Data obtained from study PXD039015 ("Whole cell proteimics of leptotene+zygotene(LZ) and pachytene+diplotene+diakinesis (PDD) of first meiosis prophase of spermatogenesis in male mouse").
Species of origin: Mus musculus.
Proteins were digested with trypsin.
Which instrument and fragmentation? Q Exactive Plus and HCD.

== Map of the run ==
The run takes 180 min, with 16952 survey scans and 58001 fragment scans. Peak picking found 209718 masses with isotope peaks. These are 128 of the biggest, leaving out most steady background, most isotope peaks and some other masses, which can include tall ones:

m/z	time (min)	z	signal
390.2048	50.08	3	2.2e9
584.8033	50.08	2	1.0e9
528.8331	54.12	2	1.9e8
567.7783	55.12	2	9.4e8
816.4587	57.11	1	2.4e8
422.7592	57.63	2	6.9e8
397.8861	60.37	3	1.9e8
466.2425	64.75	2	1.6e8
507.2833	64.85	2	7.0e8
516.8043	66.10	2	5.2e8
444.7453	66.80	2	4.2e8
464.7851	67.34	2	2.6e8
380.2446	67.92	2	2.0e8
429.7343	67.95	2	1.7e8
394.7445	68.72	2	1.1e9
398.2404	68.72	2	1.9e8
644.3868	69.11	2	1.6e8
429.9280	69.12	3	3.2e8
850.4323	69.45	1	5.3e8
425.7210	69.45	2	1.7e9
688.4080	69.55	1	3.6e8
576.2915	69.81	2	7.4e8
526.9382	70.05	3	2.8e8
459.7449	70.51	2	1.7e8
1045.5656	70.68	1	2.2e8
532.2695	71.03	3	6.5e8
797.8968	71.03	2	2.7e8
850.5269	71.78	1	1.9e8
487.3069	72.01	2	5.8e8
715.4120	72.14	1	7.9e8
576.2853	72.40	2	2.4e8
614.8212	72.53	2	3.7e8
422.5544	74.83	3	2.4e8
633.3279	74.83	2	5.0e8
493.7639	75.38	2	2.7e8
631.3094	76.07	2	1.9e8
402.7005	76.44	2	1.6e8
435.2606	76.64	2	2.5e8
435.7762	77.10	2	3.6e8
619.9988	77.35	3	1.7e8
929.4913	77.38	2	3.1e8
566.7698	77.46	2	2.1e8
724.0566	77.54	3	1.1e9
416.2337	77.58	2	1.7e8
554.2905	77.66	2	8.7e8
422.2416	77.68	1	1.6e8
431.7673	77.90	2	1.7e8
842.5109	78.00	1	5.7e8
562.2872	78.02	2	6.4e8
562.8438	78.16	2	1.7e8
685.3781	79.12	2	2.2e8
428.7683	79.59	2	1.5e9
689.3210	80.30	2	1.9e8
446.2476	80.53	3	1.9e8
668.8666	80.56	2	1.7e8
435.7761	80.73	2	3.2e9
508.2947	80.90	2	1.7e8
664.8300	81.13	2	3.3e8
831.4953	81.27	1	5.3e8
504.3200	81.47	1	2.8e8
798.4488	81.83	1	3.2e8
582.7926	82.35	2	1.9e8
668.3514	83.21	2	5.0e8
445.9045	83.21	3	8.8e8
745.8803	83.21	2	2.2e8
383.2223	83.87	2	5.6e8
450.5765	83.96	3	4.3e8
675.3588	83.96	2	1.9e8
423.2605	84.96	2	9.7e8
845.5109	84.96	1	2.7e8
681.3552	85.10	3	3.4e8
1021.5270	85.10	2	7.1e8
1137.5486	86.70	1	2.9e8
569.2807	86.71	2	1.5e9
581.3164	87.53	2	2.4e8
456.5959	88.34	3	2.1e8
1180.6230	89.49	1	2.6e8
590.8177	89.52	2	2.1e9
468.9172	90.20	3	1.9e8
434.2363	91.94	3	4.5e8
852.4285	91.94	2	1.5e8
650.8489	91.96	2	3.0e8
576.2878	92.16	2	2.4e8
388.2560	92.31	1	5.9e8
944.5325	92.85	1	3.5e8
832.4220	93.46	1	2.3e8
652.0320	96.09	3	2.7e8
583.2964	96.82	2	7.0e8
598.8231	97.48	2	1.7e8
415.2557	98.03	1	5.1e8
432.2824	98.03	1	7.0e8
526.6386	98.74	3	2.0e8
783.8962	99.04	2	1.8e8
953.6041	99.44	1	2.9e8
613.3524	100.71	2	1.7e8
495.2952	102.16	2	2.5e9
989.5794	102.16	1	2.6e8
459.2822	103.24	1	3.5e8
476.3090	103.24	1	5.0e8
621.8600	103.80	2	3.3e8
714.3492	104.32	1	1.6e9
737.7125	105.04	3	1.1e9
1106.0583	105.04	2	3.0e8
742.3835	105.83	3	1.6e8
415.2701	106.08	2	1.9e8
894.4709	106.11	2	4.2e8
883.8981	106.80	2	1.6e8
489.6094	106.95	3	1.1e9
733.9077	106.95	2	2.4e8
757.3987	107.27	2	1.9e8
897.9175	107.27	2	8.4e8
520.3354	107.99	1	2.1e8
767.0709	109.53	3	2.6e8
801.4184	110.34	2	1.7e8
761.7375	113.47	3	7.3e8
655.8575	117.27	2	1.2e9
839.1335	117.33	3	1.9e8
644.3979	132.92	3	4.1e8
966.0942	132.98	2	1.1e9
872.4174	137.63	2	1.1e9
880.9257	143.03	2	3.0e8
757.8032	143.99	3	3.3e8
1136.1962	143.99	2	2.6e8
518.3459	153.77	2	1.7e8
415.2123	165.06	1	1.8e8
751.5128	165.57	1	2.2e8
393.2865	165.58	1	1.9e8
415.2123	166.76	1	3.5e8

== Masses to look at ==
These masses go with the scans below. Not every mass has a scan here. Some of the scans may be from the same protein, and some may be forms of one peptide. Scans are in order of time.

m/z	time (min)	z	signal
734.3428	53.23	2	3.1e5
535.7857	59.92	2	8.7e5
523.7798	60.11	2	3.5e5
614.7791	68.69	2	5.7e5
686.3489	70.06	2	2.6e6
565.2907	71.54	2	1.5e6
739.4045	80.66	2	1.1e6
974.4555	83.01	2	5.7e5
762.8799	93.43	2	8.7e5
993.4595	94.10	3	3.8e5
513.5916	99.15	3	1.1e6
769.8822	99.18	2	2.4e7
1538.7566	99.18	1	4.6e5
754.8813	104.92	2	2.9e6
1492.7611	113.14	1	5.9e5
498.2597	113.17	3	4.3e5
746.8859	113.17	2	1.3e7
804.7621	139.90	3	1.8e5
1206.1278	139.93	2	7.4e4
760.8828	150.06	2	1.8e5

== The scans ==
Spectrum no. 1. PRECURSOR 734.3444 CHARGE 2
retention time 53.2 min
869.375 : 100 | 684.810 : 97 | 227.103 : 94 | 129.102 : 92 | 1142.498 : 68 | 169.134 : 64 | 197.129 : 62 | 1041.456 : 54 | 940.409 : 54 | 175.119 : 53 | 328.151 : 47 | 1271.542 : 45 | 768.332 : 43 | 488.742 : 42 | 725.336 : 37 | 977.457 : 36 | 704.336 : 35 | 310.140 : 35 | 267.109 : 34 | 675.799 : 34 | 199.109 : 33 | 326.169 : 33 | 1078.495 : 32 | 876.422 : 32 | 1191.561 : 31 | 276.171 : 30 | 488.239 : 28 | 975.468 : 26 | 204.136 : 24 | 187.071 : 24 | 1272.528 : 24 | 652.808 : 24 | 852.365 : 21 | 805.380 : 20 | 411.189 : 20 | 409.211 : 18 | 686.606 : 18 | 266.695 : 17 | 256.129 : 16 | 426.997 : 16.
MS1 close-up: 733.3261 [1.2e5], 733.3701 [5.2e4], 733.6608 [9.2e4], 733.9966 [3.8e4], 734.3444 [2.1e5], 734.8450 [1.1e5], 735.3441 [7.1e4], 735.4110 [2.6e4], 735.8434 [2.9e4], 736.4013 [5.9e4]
Best hit: VPETTATSNM(ox)SGTR [99%]
From: Testis-expressed protein 101 (Tex101, Q9JMI7)
Fragment annotation: 169.134 a2; 175.119 y1; 197.129 b2; 199.109 PE-CO internal; 227.103 PE internal; 276.171 y2; 310.140 PET-H2O internal; 326.169 b3; 328.151 PET internal; 409.211 b4-H2O; 652.808 y13-CH4SO^2; 675.799 y13-H2O^2; 684.810 y13^2; 725.336 precursor-H2O^2; 768.332 y7; 805.380 y8-CH4SO; 852.365 y8-NH3; 869.375 y8; 940.409 y9; 977.457 y10-CH4SO; 1041.456 y10; 1142.498 y11; 1271.542 y12

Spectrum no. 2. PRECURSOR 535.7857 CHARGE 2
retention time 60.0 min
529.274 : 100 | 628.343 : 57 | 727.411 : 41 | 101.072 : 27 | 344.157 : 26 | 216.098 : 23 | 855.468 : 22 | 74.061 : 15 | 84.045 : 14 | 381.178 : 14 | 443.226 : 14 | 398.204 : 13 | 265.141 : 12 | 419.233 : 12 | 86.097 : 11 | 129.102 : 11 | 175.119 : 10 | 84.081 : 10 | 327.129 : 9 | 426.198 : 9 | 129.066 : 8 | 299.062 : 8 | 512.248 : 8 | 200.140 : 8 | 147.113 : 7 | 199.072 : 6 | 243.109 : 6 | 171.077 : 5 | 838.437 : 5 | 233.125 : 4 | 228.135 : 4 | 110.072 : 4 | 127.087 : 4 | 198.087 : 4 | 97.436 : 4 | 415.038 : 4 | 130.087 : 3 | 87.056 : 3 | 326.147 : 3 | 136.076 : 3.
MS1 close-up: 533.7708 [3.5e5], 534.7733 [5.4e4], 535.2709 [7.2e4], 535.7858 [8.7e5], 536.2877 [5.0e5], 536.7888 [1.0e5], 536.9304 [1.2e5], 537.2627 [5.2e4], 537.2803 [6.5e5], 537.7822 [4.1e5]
Best hit: TNQVVPQER [99%]
From: E3 ubiquitin-protein ligase RNF216 (Rnf216, P58283)
Fragment annotation: 74.061 a1; 84.045 Imm-E-H2O; 87.056 Imm-N; 101.072 Imm-Q; 175.119 y1; 198.087 b2-H2O; 199.072 b2-NH3; 200.140 QV-CO internal; 216.098 b2; 228.135 QV internal; 243.109 NQ internal; 265.141 y4^2; 326.147 b3-H2O; 327.129 b3-NH3; 344.157 b3; 419.233 y7-H2O^2; 426.198 b4-NH3; 443.226 b4; 512.248 y4-NH3; 529.274 y4; 628.343 y5; 727.411 y6; 838.437 y7-NH3; 855.468 y7

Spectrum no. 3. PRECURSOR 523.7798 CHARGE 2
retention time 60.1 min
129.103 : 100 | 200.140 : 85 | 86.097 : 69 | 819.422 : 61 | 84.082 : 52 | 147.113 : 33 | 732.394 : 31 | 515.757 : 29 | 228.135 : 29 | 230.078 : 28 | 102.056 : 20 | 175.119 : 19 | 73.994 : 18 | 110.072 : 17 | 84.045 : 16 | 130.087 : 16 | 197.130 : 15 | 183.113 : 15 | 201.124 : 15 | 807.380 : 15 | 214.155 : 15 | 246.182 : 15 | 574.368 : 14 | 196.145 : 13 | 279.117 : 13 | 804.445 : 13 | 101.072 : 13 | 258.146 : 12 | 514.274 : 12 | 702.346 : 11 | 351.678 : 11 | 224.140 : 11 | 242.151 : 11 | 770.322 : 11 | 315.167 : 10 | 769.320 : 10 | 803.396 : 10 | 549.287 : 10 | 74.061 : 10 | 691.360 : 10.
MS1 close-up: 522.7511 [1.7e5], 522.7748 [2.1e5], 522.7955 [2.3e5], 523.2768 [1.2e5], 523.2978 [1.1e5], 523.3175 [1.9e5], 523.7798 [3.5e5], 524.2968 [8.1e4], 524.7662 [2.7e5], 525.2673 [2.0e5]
Best hit: NISPSTNSVK [90%]
From: Vasculin (Gpbp1, Q6NXH3)
Fragment annotation: 74.061 Imm-T; 84.082 Imm-K-NH3; 86.097 Imm-L/I; 129.103 y1-H2O; 130.087 y1-NH3; 147.113 y1; 200.140 a2; 228.135 b2; 246.182 y2; 315.167 b3; 732.394 y7; 819.422 y8

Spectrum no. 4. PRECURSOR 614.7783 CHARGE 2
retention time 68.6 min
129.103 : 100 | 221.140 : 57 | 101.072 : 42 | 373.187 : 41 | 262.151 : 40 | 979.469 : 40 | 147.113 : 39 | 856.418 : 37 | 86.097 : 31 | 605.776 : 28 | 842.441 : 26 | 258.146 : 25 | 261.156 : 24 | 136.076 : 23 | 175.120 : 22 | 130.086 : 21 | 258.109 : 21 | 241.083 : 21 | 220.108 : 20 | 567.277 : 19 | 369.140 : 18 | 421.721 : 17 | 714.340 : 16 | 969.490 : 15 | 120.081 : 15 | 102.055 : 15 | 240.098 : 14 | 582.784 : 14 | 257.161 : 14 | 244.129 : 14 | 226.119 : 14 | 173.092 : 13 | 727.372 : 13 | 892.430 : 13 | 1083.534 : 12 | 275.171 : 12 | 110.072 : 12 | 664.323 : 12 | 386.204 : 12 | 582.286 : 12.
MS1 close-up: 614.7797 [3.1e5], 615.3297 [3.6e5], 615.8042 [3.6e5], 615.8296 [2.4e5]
Best hit: QEQEFYEQK [99%]
From: E3 ubiquitin-protein ligase RNF216 (Rnf216, P58283)
Fragment annotation: 101.072 a1; 102.055 Imm-E; 120.081 Imm-F; 129.103 y1-H2O; 130.086 y1-NH3; 136.076 Imm-Y; 147.113 y1; 240.098 b2-H2O; 241.083 b2-NH3; 257.161 y2-H2O; 258.109 b2; 258.146 y2-NH3; 275.171 y2; 369.140 b3-NH3; 386.204 y3-H2O; 567.277 y4; 605.776 precursor-H2O^2; 714.340 y5

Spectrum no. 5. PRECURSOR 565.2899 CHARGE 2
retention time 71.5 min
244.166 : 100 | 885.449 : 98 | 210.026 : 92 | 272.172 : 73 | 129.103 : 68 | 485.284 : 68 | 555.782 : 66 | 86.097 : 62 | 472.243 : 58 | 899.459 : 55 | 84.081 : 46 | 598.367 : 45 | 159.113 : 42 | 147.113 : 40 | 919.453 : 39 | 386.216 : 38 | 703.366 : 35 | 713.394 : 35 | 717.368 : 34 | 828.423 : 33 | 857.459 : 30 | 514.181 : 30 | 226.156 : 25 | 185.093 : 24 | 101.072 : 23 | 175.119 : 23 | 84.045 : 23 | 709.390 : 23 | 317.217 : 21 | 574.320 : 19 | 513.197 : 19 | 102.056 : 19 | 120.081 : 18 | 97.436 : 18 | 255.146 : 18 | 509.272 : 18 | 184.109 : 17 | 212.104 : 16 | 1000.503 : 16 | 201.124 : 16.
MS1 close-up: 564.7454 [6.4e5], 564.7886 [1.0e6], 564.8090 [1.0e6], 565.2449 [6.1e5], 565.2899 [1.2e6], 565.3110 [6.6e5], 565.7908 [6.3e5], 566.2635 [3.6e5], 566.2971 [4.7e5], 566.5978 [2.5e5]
Best hit: QTADDIVNPR picked at isotope +1 [99%]
From: E3 ubiquitin-protein ligase RNF216 (Rnf216, P58283)
Fragment annotation: 84.045 Imm-Q-NH3; 86.097 Imm-L/I; 101.072 a1; 175.119 y1; 212.104 b2-H2O; 255.146 y2-NH3; 272.172 y2; 386.216 y3; 485.284 y4; 513.197 b5-H2O; 514.181 b5-NH3; 555.782 precursor-H2O^2; 598.367 y5; 713.394 y6; 828.423 y7; 899.459 y8; 1000.503 y9

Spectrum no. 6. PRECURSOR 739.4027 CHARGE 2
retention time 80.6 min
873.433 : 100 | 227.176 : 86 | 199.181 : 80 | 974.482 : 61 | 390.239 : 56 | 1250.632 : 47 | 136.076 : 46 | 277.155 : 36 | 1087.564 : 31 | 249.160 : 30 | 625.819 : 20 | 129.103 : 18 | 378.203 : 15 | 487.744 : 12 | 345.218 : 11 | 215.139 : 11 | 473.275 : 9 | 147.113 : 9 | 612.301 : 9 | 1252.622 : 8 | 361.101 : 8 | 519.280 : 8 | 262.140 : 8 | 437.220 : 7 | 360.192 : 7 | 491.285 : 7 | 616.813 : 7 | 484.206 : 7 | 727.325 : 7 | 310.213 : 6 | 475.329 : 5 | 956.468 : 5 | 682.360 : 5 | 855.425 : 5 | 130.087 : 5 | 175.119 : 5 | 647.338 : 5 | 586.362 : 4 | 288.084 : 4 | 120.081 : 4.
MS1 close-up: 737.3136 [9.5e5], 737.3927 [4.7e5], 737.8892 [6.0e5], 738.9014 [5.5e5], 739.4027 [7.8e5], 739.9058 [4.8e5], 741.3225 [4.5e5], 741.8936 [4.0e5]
Best hit: none found

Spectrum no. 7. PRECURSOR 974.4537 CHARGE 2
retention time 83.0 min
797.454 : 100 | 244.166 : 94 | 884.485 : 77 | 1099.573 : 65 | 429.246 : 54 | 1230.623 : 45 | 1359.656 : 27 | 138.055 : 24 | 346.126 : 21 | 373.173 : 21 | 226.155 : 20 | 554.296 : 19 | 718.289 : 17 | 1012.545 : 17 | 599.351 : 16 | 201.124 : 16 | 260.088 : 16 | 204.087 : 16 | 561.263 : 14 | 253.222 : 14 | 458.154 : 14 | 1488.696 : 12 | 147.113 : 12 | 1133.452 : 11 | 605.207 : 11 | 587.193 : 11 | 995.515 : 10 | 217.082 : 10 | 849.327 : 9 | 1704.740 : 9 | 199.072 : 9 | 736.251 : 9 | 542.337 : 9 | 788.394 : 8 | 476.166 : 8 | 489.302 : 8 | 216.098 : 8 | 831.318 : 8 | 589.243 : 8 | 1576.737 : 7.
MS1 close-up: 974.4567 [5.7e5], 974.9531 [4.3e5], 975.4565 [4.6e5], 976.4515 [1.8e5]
Best hit: LSGDSEEMSQSPTGLGQPK [99%]
From: Bromodomain adjacent to zinc finger domain protein 2A (Baz2a, Q91YE5)
Fragment annotation: 147.113 y1; 199.072 SE-H2O internal; 201.124 b2; 216.098 SQ internal; 217.082 SE internal; 226.155 y2-H2O; 244.166 y2; 260.088 SGD internal; 346.126 SEE internal; 373.173 b4; 429.246 y4; 542.337 y5; 554.296 PTGLGQ internal; 589.243 b6; 599.351 y6; 718.289 b7; 797.454 y8; 831.318 b8-H2O; 849.327 b8; 884.485 y9; 995.515 y10-NH3; 1012.545 y10; 1099.573 y11; 1133.452 b11-H2O; 1230.623 y12; 1359.656 y13; 1488.696 y14; 1704.740 b17

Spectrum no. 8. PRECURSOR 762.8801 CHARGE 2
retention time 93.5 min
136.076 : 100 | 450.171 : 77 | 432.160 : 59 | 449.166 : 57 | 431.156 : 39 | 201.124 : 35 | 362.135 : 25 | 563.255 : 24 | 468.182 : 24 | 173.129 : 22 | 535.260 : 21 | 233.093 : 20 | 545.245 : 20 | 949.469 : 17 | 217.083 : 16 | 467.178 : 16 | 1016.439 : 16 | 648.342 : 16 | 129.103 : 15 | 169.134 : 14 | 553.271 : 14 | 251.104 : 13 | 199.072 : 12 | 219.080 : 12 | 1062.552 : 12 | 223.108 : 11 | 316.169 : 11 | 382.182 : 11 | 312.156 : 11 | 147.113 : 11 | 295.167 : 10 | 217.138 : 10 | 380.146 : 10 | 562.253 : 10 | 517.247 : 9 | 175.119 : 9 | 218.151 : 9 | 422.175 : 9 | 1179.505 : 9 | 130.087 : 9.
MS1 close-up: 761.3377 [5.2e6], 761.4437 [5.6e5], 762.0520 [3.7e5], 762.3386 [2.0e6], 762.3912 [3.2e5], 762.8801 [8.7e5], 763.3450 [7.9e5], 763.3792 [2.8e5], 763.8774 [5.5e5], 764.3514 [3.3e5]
Best hit: LMAM(ox)IDSVGPM(ox)TVK [90%]
From: Testis-expressed protein 101 (Tex101, Q9JMI7)
Fragment annotation: 129.103 y1-H2O; 130.087 y1-NH3; 147.113 y1; 217.138 a2; 316.169 b3; 648.342 y6; 949.469 y9; 1062.552 y10

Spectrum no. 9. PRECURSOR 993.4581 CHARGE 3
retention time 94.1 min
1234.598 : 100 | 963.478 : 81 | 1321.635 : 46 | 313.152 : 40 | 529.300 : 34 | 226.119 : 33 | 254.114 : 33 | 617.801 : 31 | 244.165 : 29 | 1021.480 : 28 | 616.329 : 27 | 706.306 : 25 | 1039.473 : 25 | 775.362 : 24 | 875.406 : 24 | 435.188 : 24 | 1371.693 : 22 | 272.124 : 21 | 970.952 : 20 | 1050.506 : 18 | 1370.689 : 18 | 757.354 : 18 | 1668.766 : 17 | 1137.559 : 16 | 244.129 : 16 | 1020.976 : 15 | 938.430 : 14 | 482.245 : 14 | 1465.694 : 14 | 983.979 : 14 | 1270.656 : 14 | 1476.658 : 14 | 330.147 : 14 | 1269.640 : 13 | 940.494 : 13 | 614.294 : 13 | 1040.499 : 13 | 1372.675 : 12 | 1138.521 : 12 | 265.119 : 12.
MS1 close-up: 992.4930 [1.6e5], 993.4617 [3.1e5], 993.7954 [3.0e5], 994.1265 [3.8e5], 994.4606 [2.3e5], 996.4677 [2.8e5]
Best hit: YTPQSPTYTPSSPSYSPSSPSYSPTSPK [90%]
From: DNA-directed RNA polymerase II subunit RPB1 (Polr2a, P08775)
Fragment annotation: 226.119 PQ internal; 244.165 y2; 254.114 PSS-H2O internal; 265.119 b2; 272.124 PSS internal; 313.152 PQS internal; 435.188 SPSY internal; 482.245 y9^2; 529.300 y5; 616.329 y6; 617.801 y12^2; 757.354 b7-H2O; 775.362 b7; 938.430 b8; 963.478 y9; 1020.976 y20^2; 1021.480 b9-H2O; 1039.473 b9; 1050.506 y10; 1137.559 y11; 1234.598 y12; 1321.635 y13; 1476.658 b14-H2O; 1668.766 y16

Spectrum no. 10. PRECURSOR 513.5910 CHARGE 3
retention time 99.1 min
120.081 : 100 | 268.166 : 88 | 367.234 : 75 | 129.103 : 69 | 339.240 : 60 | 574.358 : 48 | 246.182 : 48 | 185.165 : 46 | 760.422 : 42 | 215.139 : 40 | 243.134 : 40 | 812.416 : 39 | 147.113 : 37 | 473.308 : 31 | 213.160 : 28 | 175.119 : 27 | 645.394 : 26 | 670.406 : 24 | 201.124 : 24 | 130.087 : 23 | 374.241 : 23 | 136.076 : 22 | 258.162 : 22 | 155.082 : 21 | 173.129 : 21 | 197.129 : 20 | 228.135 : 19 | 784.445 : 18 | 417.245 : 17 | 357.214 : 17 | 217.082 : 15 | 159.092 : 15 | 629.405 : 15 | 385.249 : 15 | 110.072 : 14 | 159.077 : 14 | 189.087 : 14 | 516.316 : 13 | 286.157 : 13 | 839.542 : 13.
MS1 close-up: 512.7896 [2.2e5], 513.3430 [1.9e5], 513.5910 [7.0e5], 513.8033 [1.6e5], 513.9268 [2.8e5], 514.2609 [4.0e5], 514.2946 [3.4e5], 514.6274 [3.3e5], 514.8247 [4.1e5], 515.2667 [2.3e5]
Best hit: LEFSGGGMDATVQVK [99%]
From: Testis-expressed protein 101 (Tex101, Q9JMI7)
Fragment annotation: 120.081 Imm-F; 129.103 y1-H2O; 130.087 y1-NH3; 147.113 y1; 215.139 a2; 243.134 b2; 246.182 y2; 357.214 y3-NH3; 374.241 y3; 473.308 y4; 574.358 y5; 645.394 y6; 760.422 y7

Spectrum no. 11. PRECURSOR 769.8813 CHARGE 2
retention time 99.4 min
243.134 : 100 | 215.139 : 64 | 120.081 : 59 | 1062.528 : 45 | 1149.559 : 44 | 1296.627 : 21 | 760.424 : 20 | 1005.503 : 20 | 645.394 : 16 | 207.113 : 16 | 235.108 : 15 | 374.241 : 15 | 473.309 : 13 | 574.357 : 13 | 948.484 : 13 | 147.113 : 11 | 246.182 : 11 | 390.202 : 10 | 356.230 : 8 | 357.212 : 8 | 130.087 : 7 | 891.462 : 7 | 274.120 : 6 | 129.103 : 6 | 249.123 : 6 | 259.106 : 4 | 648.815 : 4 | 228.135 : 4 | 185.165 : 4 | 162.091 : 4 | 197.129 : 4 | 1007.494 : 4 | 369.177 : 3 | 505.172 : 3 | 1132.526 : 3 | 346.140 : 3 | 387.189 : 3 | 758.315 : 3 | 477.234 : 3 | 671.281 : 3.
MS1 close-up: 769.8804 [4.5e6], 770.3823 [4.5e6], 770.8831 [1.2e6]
The same neutral mass as scan 10, at another charge and at about the same time. The peaks in common include scan 10's b2, y1, y2, y3, y4, y5, y6 and y7.
Best hit: LEFSGGGMDATVQVK [99%]
From: Testis-expressed protein 101 (Tex101, Q9JMI7)
Fragment annotation: 120.081 Imm-F; 129.103 y1-H2O; 130.087 y1-NH3; 147.113 y1; 207.113 FS-CO internal; 215.139 a2; 228.135 VQ internal; 235.108 FS internal; 243.134 b2; 246.182 y2; 259.106 SGGG internal; 356.230 y3-H2O; 357.212 y3-NH3; 374.241 y3; 387.189 DATV internal; 390.202 b3; 473.309 y4; 477.234 b4; 574.357 y5; 645.394 y6; 648.815 y13^2; 760.424 y7; 891.462 y8; 948.484 y9; 1005.503 y10; 1062.528 y11; 1132.526 y12-NH3; 1149.559 y12; 1296.627 y13

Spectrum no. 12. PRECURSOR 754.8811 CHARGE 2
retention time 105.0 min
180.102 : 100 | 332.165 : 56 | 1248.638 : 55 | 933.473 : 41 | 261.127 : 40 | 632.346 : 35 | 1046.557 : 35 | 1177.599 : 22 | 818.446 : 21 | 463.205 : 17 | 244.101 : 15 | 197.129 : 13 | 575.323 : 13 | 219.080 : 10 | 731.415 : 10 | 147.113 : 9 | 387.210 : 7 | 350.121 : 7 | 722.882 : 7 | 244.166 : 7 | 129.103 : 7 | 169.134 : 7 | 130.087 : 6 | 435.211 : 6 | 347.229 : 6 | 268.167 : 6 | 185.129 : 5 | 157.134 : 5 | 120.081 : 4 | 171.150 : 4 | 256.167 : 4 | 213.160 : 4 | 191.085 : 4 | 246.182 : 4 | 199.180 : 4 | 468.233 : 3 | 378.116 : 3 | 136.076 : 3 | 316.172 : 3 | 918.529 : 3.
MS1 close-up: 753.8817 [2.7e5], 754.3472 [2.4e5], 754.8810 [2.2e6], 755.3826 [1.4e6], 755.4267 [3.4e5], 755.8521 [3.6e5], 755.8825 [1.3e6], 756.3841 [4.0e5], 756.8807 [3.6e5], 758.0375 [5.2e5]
Against scan 8, this peptide measures about 16.00 Da lighter. The peaks in common include scan 8's y1. Moved by the same mass: scan 8's y6 to 632.346, y9 to 933.473, y10 to 1046.557.
Best hit: LM(ox)AMIDSVGPMTVK [99%]
From: Testis-expressed protein 101 (Tex101, Q9JMI7)
Fragment annotation: 129.103 y1-H2O; 130.087 y1-NH3; 147.113 y1; 191.085 M(ox)A-CO internal; 197.129 b2-CH4SO; 219.080 M(ox)A internal; 246.182 y2; 261.127 b2; 268.167 b3-CH4SO; 316.172 AMI internal; 332.165 b3; 347.229 y3; 350.121 M(ox)AM internal; 435.211 a4; 463.205 b4; 575.323 y5; 632.346 y6; 722.882 precursor-CH4SO^2; 731.415 y7; 818.446 y8; 933.473 y9; 1046.557 y10; 1177.599 y11; 1248.638 y12

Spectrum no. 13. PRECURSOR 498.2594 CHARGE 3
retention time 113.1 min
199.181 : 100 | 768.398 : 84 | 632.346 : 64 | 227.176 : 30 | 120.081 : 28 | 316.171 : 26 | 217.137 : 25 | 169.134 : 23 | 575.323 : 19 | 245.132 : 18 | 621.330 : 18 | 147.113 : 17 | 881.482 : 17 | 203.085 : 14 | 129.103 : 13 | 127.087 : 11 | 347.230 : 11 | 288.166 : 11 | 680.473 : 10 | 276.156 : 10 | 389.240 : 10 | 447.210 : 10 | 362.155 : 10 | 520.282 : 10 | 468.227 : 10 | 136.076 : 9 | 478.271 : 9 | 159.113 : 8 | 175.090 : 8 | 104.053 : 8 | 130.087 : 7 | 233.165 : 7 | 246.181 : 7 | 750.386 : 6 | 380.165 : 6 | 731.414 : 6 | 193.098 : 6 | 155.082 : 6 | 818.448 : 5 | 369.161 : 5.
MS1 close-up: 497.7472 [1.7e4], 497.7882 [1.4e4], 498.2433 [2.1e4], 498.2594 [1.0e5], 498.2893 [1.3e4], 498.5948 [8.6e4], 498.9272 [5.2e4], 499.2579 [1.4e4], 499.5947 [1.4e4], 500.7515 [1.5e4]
Against scan 12, the neutral mass is about 15.99 Da lighter. The peaks in common include that scan's y1, y2, y3, y5, y6, y7 and y8. Moved by the same mass: scan 12's b2 to 245.132, b3 to 316.171, b4 to 447.210.
Best hit: LMAMIDSVGPMTVK [99%]
From: Testis-expressed protein 101 (Tex101, Q9JMI7)
Fragment annotation: 104.053 Imm-M; 129.103 y1-H2O; 130.087 y1-NH3; 147.113 y1; 217.137 a2; 245.132 b2; 246.181 y2; 288.166 y5^2; 316.171 b3; 347.230 y3; 447.210 b4; 478.271 y4; 575.323 y5; 632.346 y6; 731.414 y7; 818.448 y8

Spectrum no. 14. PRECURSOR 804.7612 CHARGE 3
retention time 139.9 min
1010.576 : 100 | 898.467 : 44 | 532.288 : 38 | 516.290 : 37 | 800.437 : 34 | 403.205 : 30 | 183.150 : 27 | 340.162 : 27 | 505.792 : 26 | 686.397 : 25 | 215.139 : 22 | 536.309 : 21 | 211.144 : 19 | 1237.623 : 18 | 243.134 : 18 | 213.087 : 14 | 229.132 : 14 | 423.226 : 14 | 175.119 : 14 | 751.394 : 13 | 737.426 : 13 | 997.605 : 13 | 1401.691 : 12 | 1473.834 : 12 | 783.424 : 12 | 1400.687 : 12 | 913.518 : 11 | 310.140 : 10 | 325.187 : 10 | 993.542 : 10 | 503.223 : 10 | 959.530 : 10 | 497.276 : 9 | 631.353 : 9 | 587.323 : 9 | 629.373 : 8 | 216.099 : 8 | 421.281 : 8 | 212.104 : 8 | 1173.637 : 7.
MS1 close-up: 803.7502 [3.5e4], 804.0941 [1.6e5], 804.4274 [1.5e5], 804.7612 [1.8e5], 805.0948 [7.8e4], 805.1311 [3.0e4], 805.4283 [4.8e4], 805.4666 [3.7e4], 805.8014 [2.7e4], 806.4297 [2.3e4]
Best hit: DPPLLSQFPGGQYPLNGILGGNR picked at isotope +2 [99%]
From: Bromodomain adjacent to zinc finger domain protein 2A (Baz2a, Q91YE5)
Fragment annotation: 175.119 y1; 183.150 PL-CO internal; 211.144 PL internal; 212.104 PGG internal; 213.087 b2; 216.099 SQ internal; 310.140 b3; 325.187 PLN internal; 340.162 PGGQ internal; 403.205 y4; 421.281 PPLL internal; 423.226 b4; 497.276 y10-NH3^2; 503.223 PGGQY internal; 505.792 y10^2; 516.290 y5; 536.309 b5; 587.323 y11^2; 629.373 y6; 686.397 y7; 751.394 b7; 800.437 y8; 898.467 b8; 913.518 y9; 993.542 y10-NH3; 1010.576 y10; 1173.637 y11; 1237.623 b12; 1400.687 b13; 1401.691 b13 M+1

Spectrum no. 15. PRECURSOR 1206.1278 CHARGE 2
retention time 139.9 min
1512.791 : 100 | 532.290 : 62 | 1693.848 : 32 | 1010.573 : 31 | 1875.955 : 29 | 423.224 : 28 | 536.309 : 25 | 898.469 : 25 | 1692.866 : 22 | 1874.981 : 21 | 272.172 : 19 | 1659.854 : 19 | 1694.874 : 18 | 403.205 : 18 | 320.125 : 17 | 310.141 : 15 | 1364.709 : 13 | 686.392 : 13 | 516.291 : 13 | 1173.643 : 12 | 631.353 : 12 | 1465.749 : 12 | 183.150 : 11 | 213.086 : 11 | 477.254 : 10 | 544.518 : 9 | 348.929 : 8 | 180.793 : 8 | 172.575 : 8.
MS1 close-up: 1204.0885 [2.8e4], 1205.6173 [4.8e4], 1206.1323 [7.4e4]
Best hit: DPPLLSQFPGGQYPLNGILGGNR picked at isotope +1 [95%]
From: Bromodomain adjacent to zinc finger domain protein 2A (Baz2a, Q91YE5)
Fragment annotation: 213.086 b2; 310.141 b3; 403.205 y4; 423.224 b4; 516.291 y5; 536.309 b5; 686.392 y7; 898.469 b8; 1010.573 y10; 1173.643 y11; 1512.791 y15; 1659.854 y16

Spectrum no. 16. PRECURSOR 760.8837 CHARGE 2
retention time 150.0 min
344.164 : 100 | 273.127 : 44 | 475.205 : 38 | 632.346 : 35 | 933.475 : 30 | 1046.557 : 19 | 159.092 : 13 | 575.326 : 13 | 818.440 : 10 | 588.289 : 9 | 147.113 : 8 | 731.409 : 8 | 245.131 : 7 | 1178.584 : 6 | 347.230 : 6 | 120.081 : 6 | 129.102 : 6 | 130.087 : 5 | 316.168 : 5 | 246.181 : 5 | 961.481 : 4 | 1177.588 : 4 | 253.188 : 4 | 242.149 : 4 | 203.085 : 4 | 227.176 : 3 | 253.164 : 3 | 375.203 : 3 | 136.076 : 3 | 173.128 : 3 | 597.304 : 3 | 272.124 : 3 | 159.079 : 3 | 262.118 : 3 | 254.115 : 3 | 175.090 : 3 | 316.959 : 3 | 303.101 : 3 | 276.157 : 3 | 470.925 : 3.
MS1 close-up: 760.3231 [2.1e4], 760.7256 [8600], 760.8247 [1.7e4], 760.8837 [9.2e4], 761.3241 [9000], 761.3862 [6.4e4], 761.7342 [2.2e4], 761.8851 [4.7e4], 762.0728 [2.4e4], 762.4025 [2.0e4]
Compared with scan 13, the neutral mass is about 28.00 Da heavier. Recurring here: that scan's y1, y2, y3, y5, y6, y7 and y8. Moved by the same mass: scan 13's b2 to 273.127, b3 to 344.164, b4 to 475.205.
Best hit: (fo)-LMAMIDSVGPMTVK [90%]
From: Testis-expressed protein 101 (Tex101, Q9JMI7)
Fragment annotation: 129.102 y1-H2O; 130.087 y1-NH3; 147.113 y1; 175.090 MA-CO internal; 203.085 MA internal; 245.131 a2; 246.181 y2; 273.127 b2; 316.168 a3; 344.164 b3; 347.230 y3; 475.205 b4; 575.326 y5; 588.289 b5; 632.346 y6; 731.409 y7; 818.440 y8; 933.475 y9; 1046.557 y10; 1177.588 y11; 1178.584 y11 M+1

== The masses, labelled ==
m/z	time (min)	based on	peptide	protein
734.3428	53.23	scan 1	VPETTATSNM(ox)SGTR	Tex101
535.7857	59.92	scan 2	TNQVVPQER	Rnf216
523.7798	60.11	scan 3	NISPSTNSVK	Gpbp1
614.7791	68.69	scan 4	QEQEFYEQK	Rnf216
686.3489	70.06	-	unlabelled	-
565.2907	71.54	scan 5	QTADDIVNPR picked at isotope +1	Rnf216
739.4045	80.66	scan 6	unlabelled	-
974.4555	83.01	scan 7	LSGDSEEMSQSPTGLGQPK	Baz2a
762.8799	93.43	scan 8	LMAM(ox)IDSVGPM(ox)TVK	Tex101
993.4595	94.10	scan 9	YTPQSPTYTPSSPSYSPSSPSYSPTSPK	Polr2a
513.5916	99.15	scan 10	LEFSGGGMDATVQVK	Tex101
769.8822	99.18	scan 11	LEFSGGGMDATVQVK	Tex101
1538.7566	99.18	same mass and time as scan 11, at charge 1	LEFSGGGMDATVQVK	Tex101
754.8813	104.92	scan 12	LM(ox)AMIDSVGPMTVK	Tex101
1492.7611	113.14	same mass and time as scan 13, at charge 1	LMAMIDSVGPMTVK	Tex101
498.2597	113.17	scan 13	LMAMIDSVGPMTVK	Tex101
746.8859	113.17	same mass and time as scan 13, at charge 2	LMAMIDSVGPMTVK	Tex101
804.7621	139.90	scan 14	DPPLLSQFPGGQYPLNGILGGNR picked at isotope +2	Baz2a
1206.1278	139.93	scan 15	DPPLLSQFPGGQYPLNGILGGNR picked at isotope +1	Baz2a
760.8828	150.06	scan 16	(fo)-LMAMIDSVGPMTVK	Tex101

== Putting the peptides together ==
- Scans 1, 8, 10, 11, 12, 13 and 16: 3 peptides of Testis-expressed protein 101 (Tex101, Q9JMI7). These scans cover residues 126-139, 170-184 and 194-207 of its 250 residues.
- Scans 2, 4 and 5: 3 peptides of E3 ubiquitin-protein ligase RNF216 (Rnf216, P58283). These scans cover residues 96-105, 178-186 and 465-473 of its 853 residues.
- Scans 7, 14 and 15: 2 peptides of Bromodomain adjacent to zinc finger domain protein 2A (Baz2a, Q91YE5). These scans cover residues 109-131 and 1373-1391 of its 1889 residues.